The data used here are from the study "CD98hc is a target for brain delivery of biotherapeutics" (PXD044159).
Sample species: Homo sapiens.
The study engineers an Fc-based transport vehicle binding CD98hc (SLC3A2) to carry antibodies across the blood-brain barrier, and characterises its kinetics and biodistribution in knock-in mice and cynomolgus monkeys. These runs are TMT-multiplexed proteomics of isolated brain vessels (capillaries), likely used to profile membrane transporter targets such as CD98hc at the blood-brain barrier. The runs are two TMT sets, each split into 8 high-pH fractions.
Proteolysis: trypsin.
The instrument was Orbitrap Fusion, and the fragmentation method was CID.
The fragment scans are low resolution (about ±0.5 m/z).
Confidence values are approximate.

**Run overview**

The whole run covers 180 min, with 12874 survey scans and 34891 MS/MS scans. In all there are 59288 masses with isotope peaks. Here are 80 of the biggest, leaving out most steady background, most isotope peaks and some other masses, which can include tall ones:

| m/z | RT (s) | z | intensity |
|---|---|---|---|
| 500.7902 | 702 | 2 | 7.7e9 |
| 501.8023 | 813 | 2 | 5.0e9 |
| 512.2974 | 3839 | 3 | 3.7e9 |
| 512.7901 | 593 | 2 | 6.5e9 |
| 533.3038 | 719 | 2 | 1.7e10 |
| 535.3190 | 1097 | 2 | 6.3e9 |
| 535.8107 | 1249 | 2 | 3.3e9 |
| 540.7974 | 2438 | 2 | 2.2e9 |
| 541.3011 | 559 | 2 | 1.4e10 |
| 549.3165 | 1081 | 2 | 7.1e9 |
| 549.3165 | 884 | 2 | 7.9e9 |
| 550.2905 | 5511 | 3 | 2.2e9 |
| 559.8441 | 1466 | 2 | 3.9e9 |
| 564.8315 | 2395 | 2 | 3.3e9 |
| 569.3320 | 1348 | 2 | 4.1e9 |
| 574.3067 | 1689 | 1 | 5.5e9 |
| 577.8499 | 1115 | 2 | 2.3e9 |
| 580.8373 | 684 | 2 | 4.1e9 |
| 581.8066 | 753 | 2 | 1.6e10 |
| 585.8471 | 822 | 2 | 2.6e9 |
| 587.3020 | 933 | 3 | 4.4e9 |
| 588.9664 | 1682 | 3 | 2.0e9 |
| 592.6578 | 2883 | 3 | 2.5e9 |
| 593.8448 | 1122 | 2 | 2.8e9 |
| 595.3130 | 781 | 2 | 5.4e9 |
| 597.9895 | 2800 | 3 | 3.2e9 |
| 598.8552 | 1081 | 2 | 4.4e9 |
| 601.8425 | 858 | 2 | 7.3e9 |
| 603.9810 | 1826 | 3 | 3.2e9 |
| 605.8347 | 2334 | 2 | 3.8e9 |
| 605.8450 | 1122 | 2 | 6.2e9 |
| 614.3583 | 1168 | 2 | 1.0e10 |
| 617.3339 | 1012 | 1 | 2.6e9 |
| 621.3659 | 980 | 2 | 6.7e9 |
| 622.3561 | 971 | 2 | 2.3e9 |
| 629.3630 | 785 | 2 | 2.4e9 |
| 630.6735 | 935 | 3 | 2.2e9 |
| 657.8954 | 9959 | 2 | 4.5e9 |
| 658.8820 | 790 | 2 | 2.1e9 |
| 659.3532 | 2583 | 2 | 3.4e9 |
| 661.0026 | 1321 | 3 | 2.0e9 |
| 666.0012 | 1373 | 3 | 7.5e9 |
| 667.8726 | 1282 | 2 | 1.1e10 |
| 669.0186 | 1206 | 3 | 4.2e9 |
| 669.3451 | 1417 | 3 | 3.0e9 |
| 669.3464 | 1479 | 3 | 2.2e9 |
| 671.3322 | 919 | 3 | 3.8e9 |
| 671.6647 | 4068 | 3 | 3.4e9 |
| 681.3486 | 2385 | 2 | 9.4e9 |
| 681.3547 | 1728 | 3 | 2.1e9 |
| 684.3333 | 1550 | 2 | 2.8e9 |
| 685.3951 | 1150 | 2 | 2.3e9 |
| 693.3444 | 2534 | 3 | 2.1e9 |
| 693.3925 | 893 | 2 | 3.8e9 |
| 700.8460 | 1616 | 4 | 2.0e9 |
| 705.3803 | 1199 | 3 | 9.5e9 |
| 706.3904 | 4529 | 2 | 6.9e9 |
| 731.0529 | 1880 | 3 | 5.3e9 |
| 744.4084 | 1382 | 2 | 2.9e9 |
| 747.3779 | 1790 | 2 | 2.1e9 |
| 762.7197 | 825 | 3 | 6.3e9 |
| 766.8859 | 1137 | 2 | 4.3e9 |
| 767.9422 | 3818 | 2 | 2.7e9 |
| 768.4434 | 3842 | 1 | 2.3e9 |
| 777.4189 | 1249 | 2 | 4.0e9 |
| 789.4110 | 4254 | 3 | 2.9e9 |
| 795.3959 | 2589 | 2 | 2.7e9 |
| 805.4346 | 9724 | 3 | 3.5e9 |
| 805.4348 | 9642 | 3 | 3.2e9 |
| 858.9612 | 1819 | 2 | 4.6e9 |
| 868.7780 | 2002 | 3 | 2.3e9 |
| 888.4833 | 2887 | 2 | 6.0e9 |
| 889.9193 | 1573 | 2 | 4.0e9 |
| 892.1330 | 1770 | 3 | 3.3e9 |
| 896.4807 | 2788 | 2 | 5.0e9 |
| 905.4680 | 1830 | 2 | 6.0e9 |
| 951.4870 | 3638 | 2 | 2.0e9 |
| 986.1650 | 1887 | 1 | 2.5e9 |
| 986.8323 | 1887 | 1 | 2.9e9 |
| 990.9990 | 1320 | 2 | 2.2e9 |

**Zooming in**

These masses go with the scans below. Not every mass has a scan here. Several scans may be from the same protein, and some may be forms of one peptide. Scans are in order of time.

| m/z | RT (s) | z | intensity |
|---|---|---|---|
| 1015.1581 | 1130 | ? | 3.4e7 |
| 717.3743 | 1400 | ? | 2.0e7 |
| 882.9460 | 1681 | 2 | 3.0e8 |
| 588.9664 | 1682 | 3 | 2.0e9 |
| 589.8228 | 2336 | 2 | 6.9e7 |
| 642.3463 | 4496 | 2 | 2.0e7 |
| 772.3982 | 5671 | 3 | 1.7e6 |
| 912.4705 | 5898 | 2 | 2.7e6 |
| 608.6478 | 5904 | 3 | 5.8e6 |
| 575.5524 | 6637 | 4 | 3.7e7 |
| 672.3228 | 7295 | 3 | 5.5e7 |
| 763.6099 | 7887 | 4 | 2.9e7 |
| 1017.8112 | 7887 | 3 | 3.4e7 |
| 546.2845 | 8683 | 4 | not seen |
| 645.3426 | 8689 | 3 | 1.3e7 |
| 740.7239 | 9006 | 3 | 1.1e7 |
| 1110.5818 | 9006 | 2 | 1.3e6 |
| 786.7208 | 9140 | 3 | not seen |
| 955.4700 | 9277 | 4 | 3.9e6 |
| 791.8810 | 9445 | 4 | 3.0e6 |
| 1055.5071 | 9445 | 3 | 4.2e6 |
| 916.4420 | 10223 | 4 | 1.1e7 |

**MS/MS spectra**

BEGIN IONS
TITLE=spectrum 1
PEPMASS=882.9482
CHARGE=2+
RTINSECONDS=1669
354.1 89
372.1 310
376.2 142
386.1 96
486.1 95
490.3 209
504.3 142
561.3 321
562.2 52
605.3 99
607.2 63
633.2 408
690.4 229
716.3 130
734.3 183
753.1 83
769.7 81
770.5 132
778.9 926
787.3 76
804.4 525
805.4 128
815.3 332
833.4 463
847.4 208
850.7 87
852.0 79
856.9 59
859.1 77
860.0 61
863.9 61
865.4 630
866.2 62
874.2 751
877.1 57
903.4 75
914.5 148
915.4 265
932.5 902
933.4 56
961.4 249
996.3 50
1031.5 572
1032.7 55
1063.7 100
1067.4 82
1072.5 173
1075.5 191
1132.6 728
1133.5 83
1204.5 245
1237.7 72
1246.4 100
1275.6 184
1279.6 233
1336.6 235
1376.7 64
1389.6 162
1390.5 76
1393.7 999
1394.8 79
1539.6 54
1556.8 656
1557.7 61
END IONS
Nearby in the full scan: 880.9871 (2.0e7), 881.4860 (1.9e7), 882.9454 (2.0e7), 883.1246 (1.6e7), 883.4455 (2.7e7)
Best match: AHYGGFTVQNEANK[+229.1629] [confident, 99%]
Protein: Fibrinogen beta chain (FGB, P02675)
Assigned peaks: {"354.1": "b3-H2O", "372.1": "b3", "376.2": "y1", "486.1": "b5", "490.3": "y2", "561.3": "y3", "562.2": "y3 13C", "605.3": "a6", "633.2": "b6", "690.4": "y4", "716.3": "b7-H2O", "734.3": "b7", "778.9": "y12++", "787.3": "y5-NH3", "804.4": "y5", "805.4": "y5 13C", "815.3": "b8-H2O", "833.4": "b8", "847.4": "y13++", "874.2": "precursor-H2O++", "914.5": "y6-H2O", "915.4": "y6-NH3", "932.5": "y6", "961.4": "b9", "1031.5": "y7", "1032.7": "y7 13C", "1075.5": "b10", "1132.6": "y8", "1133.5": "y8 13C", "1204.5": "b11", "1275.6": "b12", "1279.6": "y9", "1336.6": "y10", "1376.7": "y11-NH3", "1389.6": "b13", "1390.5": "b13 13C", "1393.7": "y11", "1394.8": "y11 13C", "1539.6": "y12-NH3", "1556.8": "y12", "1557.7": "y12 13C"}

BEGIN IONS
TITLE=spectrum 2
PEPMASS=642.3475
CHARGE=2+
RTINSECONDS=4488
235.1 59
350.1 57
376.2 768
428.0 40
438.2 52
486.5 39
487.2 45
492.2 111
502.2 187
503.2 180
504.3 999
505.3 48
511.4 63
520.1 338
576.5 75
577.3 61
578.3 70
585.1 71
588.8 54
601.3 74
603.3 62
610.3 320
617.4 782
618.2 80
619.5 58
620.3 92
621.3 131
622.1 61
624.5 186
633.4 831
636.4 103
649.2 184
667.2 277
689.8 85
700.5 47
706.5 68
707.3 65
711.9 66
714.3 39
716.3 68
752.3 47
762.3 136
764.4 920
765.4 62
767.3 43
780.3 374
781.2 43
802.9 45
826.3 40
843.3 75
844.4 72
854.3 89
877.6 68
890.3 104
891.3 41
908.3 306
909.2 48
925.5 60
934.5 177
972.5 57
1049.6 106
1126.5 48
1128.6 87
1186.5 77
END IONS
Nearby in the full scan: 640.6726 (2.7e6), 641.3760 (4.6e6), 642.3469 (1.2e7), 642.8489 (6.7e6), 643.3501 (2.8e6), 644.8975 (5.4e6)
Best match: M[+15.9949]SDGLFLQK[+229.1629] [confident, 99%]
Protein: Isocitrate dehydrogenase [NAD] subunit alpha, mitochondrial (IDH3A, P50213)
Assigned peaks: {"235.1": "b2", "350.1": "b3", "376.2": "y1", "487.2": "y2-NH3", "492.2": "a5", "502.2": "b5-H2O", "504.3": "y2", "505.3": "y2 13C", "520.1": "b5", "617.4": "y3", "618.2": "y3 13C", "633.4": "precursor-H2O++", "649.2": "b6-H2O", "667.2": "b6", "752.3": "a7", "762.3": "b7-H2O", "764.4": "y4", "765.4": "y4 13C", "780.3": "b7", "781.2": "b7 13C", "877.6": "y5", "890.3": "b8-H2O", "908.3": "b8", "909.2": "b8 13C", "934.5": "y6", "1049.6": "y7"}

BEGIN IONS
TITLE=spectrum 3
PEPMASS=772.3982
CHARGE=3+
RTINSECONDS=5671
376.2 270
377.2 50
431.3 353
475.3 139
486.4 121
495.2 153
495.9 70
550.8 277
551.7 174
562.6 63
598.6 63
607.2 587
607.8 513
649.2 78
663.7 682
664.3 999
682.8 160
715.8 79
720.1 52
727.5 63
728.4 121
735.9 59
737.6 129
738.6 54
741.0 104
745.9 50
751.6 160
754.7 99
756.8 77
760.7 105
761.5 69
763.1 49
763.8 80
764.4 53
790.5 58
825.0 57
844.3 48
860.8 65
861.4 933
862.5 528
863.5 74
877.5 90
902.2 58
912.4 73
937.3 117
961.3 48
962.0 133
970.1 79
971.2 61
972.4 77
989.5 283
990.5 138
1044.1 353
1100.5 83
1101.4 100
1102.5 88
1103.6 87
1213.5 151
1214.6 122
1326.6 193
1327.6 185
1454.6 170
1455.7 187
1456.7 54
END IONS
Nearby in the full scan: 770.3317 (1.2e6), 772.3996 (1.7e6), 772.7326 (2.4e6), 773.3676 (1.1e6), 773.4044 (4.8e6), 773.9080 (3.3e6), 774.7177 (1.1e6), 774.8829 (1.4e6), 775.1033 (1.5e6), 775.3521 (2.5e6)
Best match: [+229.1629]-GGETSEM[+15.9949]YLIQPDSSVK[+229.1629] [confident, 99%]
Protein: Fibrinogen beta chain (FGB, P02675)
Assigned peaks: {"376.2": "y1", "377.2": "y1 13C", "431.3": "y6++", "475.3": "y2", "495.2": "y7++", "550.8": "b8++", "607.2": "b9++", "649.2": "y4", "663.7": "b10++", "763.8": "y11++", "764.4": "y5", "825.0": "b13-H2O++", "861.4": "y6", "862.5": "y6 13C", "877.5": "b14++", "937.3": "b7", "972.4": "y7-NH3", "989.5": "y7", "990.5": "y7 13C", "1100.5": "b8", "1213.5": "b9", "1214.6": "b9 13C", "1326.6": "b10", "1327.6": "b10 13C", "1454.6": "b11", "1455.7": "b11 13C"}

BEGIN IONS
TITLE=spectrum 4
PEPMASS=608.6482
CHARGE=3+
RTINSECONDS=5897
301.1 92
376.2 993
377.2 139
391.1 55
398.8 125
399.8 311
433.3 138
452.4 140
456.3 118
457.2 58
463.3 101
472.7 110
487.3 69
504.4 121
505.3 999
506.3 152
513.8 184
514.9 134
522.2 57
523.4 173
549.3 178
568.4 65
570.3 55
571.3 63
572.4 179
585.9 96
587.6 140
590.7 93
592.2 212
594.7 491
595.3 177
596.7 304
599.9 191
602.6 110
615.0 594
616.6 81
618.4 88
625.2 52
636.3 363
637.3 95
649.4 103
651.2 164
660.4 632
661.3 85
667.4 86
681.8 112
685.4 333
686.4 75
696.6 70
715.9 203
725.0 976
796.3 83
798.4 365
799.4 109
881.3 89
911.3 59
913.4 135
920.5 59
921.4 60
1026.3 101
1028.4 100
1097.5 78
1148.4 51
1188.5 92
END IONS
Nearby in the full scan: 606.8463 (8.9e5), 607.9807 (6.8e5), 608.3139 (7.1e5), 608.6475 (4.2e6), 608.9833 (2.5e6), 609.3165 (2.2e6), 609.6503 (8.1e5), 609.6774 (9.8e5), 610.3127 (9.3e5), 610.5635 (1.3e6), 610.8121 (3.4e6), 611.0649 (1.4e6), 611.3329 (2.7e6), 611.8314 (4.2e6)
Best match: [+229.1629]-APSSLIDDC[+57.0215]MEK[+229.1629] [confident, 99%]
Protein: TBC1 domain family member 4 (TBC1D4, O60343)
Assigned peaks: {"301.1": "b1", "376.2": "y1", "377.2": "y1 13C", "398.8": "y4++", "399.8": "b6++", "456.3": "y5++", "487.3": "y2-H2O", "505.3": "y2", "506.3": "y2 13C", "513.8": "y6++", "570.3": "y7++", "572.4": "b4", "585.9": "b9-H2O++", "594.7": "b9++", "602.6": "precursor-H2O+++", "636.3": "y3", "637.3": "y3 13C", "660.4": "b10++", "667.4": "b5-H2O", "685.4": "b5", "686.4": "b5 13C", "715.9": "b11-H2O++", "725.0": "b11++", "796.3": "y4", "798.4": "b6", "799.4": "b6 13C", "911.3": "y5", "913.4": "b7", "1026.3": "y6", "1028.4": "b8", "1188.5": "b9"}

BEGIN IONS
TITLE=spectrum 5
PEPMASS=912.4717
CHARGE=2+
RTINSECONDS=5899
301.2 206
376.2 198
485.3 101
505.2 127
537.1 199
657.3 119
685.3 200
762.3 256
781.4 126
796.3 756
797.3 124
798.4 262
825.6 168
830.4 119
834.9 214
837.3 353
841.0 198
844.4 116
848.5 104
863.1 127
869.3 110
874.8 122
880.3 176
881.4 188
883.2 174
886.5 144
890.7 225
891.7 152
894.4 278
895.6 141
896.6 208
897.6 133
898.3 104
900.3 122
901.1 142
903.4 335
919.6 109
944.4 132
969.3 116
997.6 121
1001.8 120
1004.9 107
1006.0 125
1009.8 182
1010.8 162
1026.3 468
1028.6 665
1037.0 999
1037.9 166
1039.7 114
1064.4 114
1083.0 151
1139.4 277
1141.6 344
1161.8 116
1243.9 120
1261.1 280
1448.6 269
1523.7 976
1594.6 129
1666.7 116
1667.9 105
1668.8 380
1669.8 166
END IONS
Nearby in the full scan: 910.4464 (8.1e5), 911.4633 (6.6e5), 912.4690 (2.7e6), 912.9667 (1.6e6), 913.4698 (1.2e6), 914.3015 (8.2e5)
The same neutral mass as scan 4, in a different charge state and at about the same time. The peaks in common include that scan's b1, b5, b6, b8, y1, y2, y4 and y6.
Best match: [+229.1629]-APSSLIDDC[+57.0215]MEK[+229.1629] [confident, 99%]
Protein: TBC1 domain family member 4 (TBC1D4, O60343)
Assigned peaks: {"301.2": "b1", "376.2": "y1", "485.3": "b3", "505.2": "y2", "657.3": "a5", "685.3": "b5", "762.3": "y11++", "796.3": "y4", "797.3": "y4 13C", "798.4": "b6", "894.4": "y5-NH3", "903.4": "precursor-H2O++", "1026.3": "y6", "1028.6": "b8", "1139.4": "y7", "1448.6": "b11", "1523.7": "y11"}

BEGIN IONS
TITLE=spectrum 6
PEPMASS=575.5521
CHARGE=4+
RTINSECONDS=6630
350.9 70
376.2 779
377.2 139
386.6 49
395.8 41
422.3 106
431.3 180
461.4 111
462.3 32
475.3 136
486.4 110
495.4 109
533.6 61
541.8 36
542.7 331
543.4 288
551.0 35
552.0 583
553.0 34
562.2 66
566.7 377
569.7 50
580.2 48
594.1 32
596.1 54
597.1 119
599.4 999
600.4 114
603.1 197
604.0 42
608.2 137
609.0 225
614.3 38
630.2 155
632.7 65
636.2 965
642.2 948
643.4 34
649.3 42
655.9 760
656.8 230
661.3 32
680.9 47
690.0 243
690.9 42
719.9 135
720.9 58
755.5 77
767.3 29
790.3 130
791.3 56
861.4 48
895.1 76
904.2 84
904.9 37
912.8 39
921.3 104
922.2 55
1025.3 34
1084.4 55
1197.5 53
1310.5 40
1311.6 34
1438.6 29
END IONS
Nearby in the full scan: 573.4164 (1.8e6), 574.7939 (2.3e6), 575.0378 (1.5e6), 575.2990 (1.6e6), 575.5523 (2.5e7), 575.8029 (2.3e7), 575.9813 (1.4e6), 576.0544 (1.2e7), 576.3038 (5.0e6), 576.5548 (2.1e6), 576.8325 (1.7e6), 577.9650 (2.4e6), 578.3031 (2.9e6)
Compared with scan 3, this peptide measures about 15.99 Da lighter. Shared peaks include that scan's y1, y2, y4, y6, y6++ and y7++. Moved by the same mass, divided by the ion's charge: scan 3's b7 to 921.3, b8 to 1084.4, b8++ to 542.7, b9 to 1197.5, b9++ to 599.4.
Best match: [+229.1629]-GGETSEMYLIQPDSSVK[+229.1629] [confident, 99%]
Protein: Fibrinogen beta chain (FGB, P02675)
Assigned peaks: {"376.2": "y1", "377.2": "y1 13C", "431.3": "y6++", "461.4": "b7++", "475.3": "y2", "495.4": "y7++", "542.7": "b8++", "552.0": "y8++", "562.2": "y3", "599.4": "b9++", "608.2": "y9++", "649.3": "y4", "655.9": "b10++", "661.3": "b5", "690.0": "y10++", "719.9": "b11++", "755.5": "y11++", "790.3": "b6", "791.3": "b6 13C", "861.4": "y6", "921.3": "b7", "922.2": "b7 13C", "1084.4": "b8", "1197.5": "b9", "1310.5": "b10", "1311.6": "b10 13C", "1438.6": "b11"}

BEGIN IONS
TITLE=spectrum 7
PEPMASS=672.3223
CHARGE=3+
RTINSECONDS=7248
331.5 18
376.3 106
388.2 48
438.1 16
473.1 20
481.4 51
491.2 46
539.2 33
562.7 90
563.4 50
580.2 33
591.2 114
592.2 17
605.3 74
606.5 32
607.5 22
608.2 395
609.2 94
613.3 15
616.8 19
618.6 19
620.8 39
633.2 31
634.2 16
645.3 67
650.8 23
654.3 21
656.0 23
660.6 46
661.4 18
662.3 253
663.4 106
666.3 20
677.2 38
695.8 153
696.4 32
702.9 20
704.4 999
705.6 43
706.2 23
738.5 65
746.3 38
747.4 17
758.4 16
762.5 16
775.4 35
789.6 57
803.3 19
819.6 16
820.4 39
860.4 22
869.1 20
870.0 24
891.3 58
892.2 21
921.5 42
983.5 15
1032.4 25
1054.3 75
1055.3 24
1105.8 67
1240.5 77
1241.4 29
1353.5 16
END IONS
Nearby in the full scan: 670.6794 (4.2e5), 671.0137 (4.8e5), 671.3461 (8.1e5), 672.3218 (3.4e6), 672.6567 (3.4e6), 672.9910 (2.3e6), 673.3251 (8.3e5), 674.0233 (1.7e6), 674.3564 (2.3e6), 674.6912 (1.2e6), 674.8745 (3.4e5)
Best match: NYC[+57.0215]GLPGEYWLGNDK[+229.1629] [confident, 99%]
Protein: Fibrinogen beta chain (FGB, P02675)
Assigned peaks: {"376.3": "y1", "388.2": "y5++", "438.1": "b3", "481.4": "y6++", "491.2": "y2", "562.7": "y7++", "580.2": "a5", "591.2": "b5-NH3", "592.2": "b5-NH3 13C", "605.3": "y3", "608.2": "b5", "609.2": "b5 13C", "620.8": "b10++", "645.3": "y4-NH3", "656.0": "y9++", "662.3": "y4", "663.4": "y4 13C", "695.8": "y10-NH3++ or y10-H2O++", "704.4": "y10++", "775.4": "y5", "789.6": "y12++", "820.4": "b14++", "891.3": "b8", "892.2": "b8 13C", "1054.3": "b9", "1055.3": "b9 13C", "1240.5": "b10", "1241.4": "b10 13C"}

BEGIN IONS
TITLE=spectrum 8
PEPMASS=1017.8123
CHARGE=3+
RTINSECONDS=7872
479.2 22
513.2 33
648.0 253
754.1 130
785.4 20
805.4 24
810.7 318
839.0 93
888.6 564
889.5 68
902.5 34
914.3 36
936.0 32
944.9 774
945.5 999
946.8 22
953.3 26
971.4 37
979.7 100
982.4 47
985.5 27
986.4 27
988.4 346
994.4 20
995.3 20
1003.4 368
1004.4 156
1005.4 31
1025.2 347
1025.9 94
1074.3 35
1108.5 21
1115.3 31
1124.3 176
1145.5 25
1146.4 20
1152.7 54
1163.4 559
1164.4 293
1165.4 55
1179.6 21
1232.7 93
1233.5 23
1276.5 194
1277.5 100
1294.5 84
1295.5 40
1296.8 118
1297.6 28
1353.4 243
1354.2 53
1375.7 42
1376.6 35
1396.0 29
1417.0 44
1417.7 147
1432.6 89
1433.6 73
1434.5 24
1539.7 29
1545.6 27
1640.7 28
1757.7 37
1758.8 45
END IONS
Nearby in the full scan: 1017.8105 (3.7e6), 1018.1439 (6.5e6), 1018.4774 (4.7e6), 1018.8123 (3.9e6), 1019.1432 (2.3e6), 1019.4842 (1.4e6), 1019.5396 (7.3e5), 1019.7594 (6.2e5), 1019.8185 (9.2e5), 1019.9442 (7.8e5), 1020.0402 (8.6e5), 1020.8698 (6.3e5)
Best match: [+229.1629]-APDAGGC[+57.0215]LHADPDLGVLC[+57.0215]PTGC[+57.0215]QLQEA [confident, 99%]
Protein: Fibrinogen beta chain (FGB, P02675)
Assigned peaks: {"513.2": "b3", "648.0": "b11++", "754.1": "b13++", "805.4": "y7", "810.7": "b14++", "839.0": "b15++", "888.6": "b16++", "936.0": "b17-H2O++", "944.9": "b17++", "953.3": "b8-H2O", "971.4": "b8", "985.5": "y9-H2O", "1003.4": "y9", "1004.4": "y9 13C", "1025.2": "b18++", "1108.5": "b9", "1124.3": "b20++", "1145.5": "y10-H2O", "1152.7": "b21++", "1163.4": "y10", "1164.4": "y10 13C", "1179.6": "b10", "1232.7": "b22++", "1276.5": "y11", "1277.5": "y11 13C", "1294.5": "b11", "1295.5": "b11 13C", "1296.8": "b23++", "1353.4": "b24++", "1375.7": "y12", "1376.6": "y12 13C", "1417.0": "b25++", "1432.6": "y13", "1433.6": "y13 13C", "1545.6": "y14"}

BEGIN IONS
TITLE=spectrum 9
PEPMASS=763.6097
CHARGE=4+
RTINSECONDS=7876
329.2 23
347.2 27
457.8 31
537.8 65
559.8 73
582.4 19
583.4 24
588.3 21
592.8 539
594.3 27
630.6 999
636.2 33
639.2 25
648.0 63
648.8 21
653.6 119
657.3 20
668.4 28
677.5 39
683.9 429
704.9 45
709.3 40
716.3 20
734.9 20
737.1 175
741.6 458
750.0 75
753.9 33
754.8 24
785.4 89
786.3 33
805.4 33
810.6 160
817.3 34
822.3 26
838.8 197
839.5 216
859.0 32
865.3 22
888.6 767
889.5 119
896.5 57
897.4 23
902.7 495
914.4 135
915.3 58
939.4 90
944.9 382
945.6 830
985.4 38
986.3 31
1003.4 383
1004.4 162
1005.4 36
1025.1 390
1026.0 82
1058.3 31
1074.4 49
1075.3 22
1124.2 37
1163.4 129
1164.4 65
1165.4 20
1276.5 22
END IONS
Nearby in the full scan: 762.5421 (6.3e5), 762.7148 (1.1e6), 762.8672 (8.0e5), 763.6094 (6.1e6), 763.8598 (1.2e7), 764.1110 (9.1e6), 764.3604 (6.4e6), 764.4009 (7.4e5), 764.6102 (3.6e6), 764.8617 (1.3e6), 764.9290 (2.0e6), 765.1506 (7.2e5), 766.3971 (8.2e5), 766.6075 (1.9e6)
Same neutral mass as scan 8, in a different charge state and at about the same time. Shared peaks include that scan's b15++, b16++, b17++, b18++, b20++, y7, y9 and y10.
Best match: [+229.1629]-APDAGGC[+57.0215]LHADPDLGVLC[+57.0215]PTGC[+57.0215]QLQEA [fairly confident, 90%]
Protein: Fibrinogen beta chain (FGB, P02675)
Assigned peaks: {"329.2": "y3-H2O", "347.2": "y3", "588.3": "y5", "648.0": "b11++", "753.9": "b13++", "805.4": "y7", "810.6": "b14++", "838.8": "b15++", "888.6": "b16++", "944.9": "b17++", "985.4": "y9-H2O", "1003.4": "y9", "1004.4": "y9 13C", "1025.1": "b18++", "1124.2": "b20++", "1163.4": "y10", "1164.4": "y10 13C"}

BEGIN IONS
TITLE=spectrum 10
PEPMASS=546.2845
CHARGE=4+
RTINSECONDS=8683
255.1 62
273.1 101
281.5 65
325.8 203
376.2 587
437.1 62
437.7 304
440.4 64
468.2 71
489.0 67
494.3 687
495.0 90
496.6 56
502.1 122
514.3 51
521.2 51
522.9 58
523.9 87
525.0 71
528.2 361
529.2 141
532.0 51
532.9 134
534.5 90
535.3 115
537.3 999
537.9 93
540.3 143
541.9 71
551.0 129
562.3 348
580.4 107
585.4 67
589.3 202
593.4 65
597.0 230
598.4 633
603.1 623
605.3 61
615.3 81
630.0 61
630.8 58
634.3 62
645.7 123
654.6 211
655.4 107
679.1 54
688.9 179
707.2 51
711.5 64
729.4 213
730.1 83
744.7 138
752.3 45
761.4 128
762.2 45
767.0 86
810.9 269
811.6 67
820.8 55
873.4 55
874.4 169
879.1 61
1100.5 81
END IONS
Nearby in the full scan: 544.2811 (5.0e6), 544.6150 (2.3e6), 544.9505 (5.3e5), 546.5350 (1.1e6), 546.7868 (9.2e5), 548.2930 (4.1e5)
Best match: [+229.1629]-M[+15.9949]GPTELLIEM[+15.9949]EDWK[+229.1629] [fairly confident, 90%]
Protein: Fibrinogen beta chain (FGB, P02675)
Assigned peaks: {"376.2": "y1", "437.7": "b6++", "494.3": "b7++", "551.0": "b8++", "562.3": "y2", "589.3": "y7-H2O++", "598.4": "y7++", "615.3": "b9++", "654.6": "y8++", "688.9": "b10++", "711.5": "y9++", "761.4": "b5", "762.2": "b5 13C", "767.0": "y10-H2O++", "810.9": "b12++", "874.4": "b6", "1100.5": "b8"}

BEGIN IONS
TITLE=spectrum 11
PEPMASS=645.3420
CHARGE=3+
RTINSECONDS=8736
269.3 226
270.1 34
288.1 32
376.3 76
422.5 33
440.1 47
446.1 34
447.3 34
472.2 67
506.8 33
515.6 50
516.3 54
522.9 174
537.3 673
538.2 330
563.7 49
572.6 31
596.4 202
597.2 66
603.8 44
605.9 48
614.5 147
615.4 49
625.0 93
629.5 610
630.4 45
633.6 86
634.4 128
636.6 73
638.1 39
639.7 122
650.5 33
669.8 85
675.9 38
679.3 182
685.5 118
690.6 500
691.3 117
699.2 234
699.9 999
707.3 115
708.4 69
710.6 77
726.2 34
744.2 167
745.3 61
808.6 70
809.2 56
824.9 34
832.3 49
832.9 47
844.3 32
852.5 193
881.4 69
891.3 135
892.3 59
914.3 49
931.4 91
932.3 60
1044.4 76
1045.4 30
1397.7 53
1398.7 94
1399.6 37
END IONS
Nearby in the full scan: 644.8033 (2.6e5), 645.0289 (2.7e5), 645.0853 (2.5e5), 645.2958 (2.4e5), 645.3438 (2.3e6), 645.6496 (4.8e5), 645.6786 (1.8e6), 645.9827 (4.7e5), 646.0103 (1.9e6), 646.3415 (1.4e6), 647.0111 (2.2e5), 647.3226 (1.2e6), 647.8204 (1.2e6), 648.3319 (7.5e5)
Best match: unidentified

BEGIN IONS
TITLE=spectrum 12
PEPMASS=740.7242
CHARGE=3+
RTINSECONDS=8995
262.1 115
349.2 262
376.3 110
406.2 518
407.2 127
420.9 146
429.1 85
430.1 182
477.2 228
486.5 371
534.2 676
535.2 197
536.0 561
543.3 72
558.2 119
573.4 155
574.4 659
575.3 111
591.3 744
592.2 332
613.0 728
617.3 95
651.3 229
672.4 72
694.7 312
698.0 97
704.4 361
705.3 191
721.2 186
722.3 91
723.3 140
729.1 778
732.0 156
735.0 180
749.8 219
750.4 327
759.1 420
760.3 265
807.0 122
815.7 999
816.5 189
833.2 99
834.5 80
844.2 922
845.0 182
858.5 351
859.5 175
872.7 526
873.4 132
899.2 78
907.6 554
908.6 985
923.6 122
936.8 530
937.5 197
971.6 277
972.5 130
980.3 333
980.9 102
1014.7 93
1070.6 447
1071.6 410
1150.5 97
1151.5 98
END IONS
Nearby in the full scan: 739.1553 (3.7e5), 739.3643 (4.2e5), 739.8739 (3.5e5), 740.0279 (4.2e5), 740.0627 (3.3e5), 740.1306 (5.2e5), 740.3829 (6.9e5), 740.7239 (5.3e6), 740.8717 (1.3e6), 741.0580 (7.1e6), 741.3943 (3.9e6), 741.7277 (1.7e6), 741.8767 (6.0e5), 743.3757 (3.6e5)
Best match: [+229.1629]-TVLESVLVDDSELGGAGSSR [confident, 99%]
Protein: Prostaglandin D2 receptor 2 (PTGDR2, Q9Y5Y4)
Assigned peaks: {"262.1": "y2", "349.2": "y3", "406.2": "y4", "407.2": "y4 13C", "477.2": "y5", "534.2": "y6", "535.2": "y6 13C", "543.3": "b3", "591.3": "y7", "592.2": "y7 13C", "651.3": "b10++", "672.4": "b4", "694.7": "b11++", "704.4": "y8", "705.3": "y8 13C", "735.0": "precursor-H2O+++", "759.1": "b12++", "815.7": "b13++", "844.2": "b14++", "858.5": "b6", "859.5": "b6 13C", "872.7": "b15++", "899.2": "b16-H2O++", "936.8": "b17++", "971.6": "b7", "972.5": "b7 13C", "980.3": "b18++", "1014.7": "b19-H2O++", "1070.6": "b8", "1150.5": "y12"}

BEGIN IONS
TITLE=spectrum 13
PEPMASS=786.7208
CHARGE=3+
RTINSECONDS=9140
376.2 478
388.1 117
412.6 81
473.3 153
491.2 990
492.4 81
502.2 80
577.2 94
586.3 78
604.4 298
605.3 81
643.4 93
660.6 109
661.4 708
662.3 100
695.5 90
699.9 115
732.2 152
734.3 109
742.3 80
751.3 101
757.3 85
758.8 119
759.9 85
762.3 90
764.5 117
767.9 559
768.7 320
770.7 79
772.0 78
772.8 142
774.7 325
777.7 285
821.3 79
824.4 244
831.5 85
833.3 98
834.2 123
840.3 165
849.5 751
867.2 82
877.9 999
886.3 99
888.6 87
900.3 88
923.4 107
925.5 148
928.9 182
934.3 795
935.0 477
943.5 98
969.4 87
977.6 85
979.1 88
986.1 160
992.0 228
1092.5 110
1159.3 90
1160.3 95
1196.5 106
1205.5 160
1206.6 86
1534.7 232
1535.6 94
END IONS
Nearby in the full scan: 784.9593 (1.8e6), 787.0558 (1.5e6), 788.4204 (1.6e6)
Best match: SGSGVNPYC[+57.0215]GLIEEAYGLDK[+229.1629] [confident, 99%]
Protein: Importin subunit alpha-7 (KPNA6, O60684)
Assigned peaks: {"376.2": "y1", "388.1": "b5", "473.3": "y2-H2O", "491.2": "y2", "492.4": "y2 13C", "502.2": "b6", "577.2": "y8++", "586.3": "y3-H2O", "604.4": "y3", "605.3": "y3 13C", "643.4": "y4-H2O", "661.4": "y4", "662.3": "y4 13C", "732.2": "b14++", "734.3": "a8", "758.8": "b15-H2O++", "762.3": "b8", "767.9": "b15++", "824.4": "y5", "849.5": "b16++", "877.9": "b17++", "925.5": "b18-H2O++", "928.9": "y14++", "934.3": "b18++", "986.1": "y15++", "992.0": "b19++", "1092.5": "b11", "1205.5": "b12", "1206.6": "b12 13C", "1534.7": "b15", "1535.6": "b15 13C"}

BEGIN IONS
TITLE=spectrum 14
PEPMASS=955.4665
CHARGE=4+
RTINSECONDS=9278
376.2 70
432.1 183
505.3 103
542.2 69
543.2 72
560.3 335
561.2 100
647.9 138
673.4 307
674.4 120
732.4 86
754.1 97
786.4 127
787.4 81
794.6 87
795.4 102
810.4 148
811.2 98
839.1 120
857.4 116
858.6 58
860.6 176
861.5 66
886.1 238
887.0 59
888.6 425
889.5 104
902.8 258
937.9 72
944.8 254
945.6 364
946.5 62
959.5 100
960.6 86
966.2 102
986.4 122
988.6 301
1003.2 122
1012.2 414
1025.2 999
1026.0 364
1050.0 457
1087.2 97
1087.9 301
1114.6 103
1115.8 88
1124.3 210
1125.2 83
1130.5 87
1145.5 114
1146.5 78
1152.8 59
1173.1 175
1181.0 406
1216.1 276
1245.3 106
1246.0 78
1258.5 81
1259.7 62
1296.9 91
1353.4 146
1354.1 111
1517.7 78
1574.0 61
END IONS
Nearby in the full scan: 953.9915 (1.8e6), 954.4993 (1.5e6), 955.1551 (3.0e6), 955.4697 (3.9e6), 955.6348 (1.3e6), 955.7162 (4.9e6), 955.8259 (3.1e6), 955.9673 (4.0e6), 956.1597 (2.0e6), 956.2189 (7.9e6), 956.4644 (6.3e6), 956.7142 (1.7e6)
Against scan 8, this peptide measures about 767.42 Da heavier. Recurring here: scan 8's b14++, b15++, b16++, b18++, b20++, b21++, b23++ and b24++.
Best match: [+229.1629]-APDAGGC[+57.0215]LHADPDLGVLC[+57.0215]PTGC[+57.0215]QLQEALLQQER [confident, 99%]
Protein: Fibrinogen beta chain (FGB, P02675)
Assigned peaks: {"432.1": "y3", "542.2": "y4-H2O", "543.2": "y4-NH3", "560.3": "y4", "561.2": "y4 13C", "647.9": "b11++", "673.4": "y5", "674.4": "y5 13C", "754.1": "b13++", "786.4": "y6", "787.4": "y6 13C", "810.4": "b14++", "839.1": "b15++", "857.4": "y7", "858.6": "y7 13C", "886.1": "y15++", "888.6": "b16++", "966.2": "y16++", "986.4": "y8", "1025.2": "b18++", "1114.6": "y9", "1115.8": "y9 13C", "1124.3": "b20++", "1152.8": "b21++", "1296.9": "b23++", "1353.4": "b24++", "1574.0": "b28++"}

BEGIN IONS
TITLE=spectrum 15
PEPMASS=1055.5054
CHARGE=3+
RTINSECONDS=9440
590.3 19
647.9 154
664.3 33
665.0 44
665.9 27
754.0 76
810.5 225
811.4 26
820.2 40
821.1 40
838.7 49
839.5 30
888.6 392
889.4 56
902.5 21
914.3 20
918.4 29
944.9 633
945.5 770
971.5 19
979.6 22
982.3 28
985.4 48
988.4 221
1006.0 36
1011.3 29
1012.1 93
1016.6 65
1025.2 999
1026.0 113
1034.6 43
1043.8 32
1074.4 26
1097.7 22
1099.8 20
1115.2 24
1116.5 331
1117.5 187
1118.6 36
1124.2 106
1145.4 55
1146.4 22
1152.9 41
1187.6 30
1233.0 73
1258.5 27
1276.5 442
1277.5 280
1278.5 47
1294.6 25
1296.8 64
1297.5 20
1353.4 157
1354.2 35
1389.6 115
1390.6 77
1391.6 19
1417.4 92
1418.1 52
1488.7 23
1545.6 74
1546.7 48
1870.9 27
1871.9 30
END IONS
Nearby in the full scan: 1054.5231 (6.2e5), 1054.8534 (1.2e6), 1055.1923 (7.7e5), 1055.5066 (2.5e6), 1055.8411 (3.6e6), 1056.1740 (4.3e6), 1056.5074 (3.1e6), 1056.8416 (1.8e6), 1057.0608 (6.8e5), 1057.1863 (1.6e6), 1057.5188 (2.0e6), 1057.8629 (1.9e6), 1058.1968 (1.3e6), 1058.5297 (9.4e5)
Against scan 8, this peptide measures about 113.08 Da heavier. Shared peaks include scan 8's b14++, b16++, b17++, b18++, b20++, b23++, b24++ and b25++. Shifted by that mass: that scan's y7 to 918.4 (y8 here), y9 to 1116.5 (y10 here), y10 to 1276.5 (y11 here), y11 to 1389.6 (y12 here), y13 to 1545.6 (y14 here).
Best match: [+229.1629]-APDAGGC[+57.0215]LHADPDLGVLC[+57.0215]PTGC[+57.0215]QLQEAL [confident, 99%]
Protein: Fibrinogen beta chain (FGB, P02675)
Assigned peaks: {"647.9": "b11++", "754.0": "b13++", "810.5": "b14++", "888.6": "b16++", "918.4": "y8", "944.9": "b17++", "971.5": "b8", "1025.2": "b18++", "1097.7": "y20++", "1116.5": "y10", "1117.5": "y10 13C", "1124.2": "b20++", "1258.5": "y11-H2O", "1276.5": "y11", "1277.5": "y11 13C", "1294.6": "b11", "1296.8": "b23++", "1353.4": "b24++", "1389.6": "y12", "1390.6": "y12 13C", "1417.4": "b25++", "1545.6": "y14", "1546.7": "y14 13C"}

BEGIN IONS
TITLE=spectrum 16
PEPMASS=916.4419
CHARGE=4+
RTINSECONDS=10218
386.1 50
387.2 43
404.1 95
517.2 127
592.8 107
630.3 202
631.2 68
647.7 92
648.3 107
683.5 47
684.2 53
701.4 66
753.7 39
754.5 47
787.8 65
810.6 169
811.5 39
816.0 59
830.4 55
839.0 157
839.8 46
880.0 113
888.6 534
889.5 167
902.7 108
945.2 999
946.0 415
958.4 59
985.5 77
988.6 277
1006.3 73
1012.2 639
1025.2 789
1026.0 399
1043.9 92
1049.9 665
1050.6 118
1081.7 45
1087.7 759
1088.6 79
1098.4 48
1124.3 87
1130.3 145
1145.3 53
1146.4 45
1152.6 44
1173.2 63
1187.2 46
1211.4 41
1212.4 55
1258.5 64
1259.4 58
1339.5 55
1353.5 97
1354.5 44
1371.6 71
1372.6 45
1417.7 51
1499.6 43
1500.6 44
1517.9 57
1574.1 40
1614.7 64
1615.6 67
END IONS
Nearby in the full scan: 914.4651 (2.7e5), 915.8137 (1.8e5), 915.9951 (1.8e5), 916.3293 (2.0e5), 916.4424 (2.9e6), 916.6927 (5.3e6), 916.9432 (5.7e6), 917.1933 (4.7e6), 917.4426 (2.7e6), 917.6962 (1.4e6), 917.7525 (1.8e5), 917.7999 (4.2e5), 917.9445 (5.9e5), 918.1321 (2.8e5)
Relative to scan 14, this peptide measures about 156.10 Da lighter. The peaks in common include scan 14's b11++, b14++, b15++, b16++, b18++, b20++, b21++ and b24++. Shifted by that mass: that scan's y4 to 404.1 (y3 here), y5 to 517.2 (y4 here), y6 to 630.3 (y5 here), y7 to 701.4 (y6 here), y8 to 830.4 (y7 here).
Best match: [+229.1629]-APDAGGC[+57.0215]LHADPDLGVLC[+57.0215]PTGC[+57.0215]QLQEALLQQE [confident, 99%]
Protein: Fibrinogen beta chain (FGB, P02675)
Assigned peaks: {"386.1": "y3-H2O", "404.1": "y3", "517.2": "y4", "630.3": "y5", "631.2": "y5 13C", "647.7": "b11++", "683.5": "y6-H2O", "684.2": "y6-NH3", "701.4": "y6", "810.6": "b14++", "830.4": "y7", "839.0": "b15++", "888.6": "b16++", "945.2": "b17++", "958.4": "y8", "1025.2": "b18++", "1124.3": "b20++", "1152.6": "b21++", "1353.5": "b24++", "1500.6": "y13-NH3", "1614.7": "y14", "1615.6": "y14 13C"}

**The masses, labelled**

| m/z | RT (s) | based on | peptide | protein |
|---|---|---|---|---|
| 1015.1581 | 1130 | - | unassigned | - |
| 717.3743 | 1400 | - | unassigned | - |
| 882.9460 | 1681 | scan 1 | AHYGGFTVQNEANK[+229.1629] | FGB |
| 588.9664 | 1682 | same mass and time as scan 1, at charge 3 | AHYGGFTVQNEANK[+229.1629] | FGB |
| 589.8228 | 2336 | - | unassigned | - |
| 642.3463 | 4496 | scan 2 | M[+15.9949]SDGLFLQK[+229.1629] | IDH3A |
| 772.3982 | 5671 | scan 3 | [+229.1629]-GGETSEM[+15.9949]YLIQPDSSVK[+229.1629] | FGB |
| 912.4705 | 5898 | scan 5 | [+229.1629]-APSSLIDDC[+57.0215]MEK[+229.1629] | TBC1D4 |
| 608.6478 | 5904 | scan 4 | [+229.1629]-APSSLIDDC[+57.0215]MEK[+229.1629] | TBC1D4 |
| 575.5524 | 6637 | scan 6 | [+229.1629]-GGETSEMYLIQPDSSVK[+229.1629] | FGB |
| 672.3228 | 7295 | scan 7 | NYC[+57.0215]GLPGEYWLGNDK[+229.1629] | FGB |
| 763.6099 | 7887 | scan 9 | [+229.1629]-APDAGGC[+57.0215]LHADPDLGVLC[+57.0215]PTGC[+57.0215]QLQEA | FGB |
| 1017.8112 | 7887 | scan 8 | [+229.1629]-APDAGGC[+57.0215]LHADPDLGVLC[+57.0215]PTGC[+57.0215]QLQEA | FGB |
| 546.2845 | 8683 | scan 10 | [+229.1629]-M[+15.9949]GPTELLIEM[+15.9949]EDWK[+229.1629] | FGB |
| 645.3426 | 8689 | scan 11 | unassigned | - |
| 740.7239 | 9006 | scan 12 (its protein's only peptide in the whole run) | [+229.1629]-TVLESVLVDDSELGGAGSSR | PTGDR2 (rests on one peptide) |
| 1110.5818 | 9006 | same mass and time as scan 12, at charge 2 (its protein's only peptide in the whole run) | [+229.1629]-TVLESVLVDDSELGGAGSSR | PTGDR2 (rests on one peptide) |
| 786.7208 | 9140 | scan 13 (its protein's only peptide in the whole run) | SGSGVNPYC[+57.0215]GLIEEAYGLDK[+229.1629] | KPNA6 (rests on one peptide) |
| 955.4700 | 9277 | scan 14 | [+229.1629]-APDAGGC[+57.0215]LHADPDLGVLC[+57.0215]PTGC[+57.0215]QLQEALLQQER | FGB |
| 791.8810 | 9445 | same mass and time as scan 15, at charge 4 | [+229.1629]-APDAGGC[+57.0215]LHADPDLGVLC[+57.0215]PTGC[+57.0215]QLQEAL | FGB |
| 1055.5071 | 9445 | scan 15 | [+229.1629]-APDAGGC[+57.0215]LHADPDLGVLC[+57.0215]PTGC[+57.0215]QLQEAL | FGB |
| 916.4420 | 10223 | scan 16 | [+229.1629]-APDAGGC[+57.0215]LHADPDLGVLC[+57.0215]PTGC[+57.0215]QLQEALLQQE | FGB |

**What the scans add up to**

- Scans 1, 3, 6, 7, 8, 9, 10, 14, 15 and 16: 8 peptides of Fibrinogen beta chain (FGB, P02675). These scans cover residues 89-121, 248-264, 314-328, 335-348 and 354-367 of its 491 residues.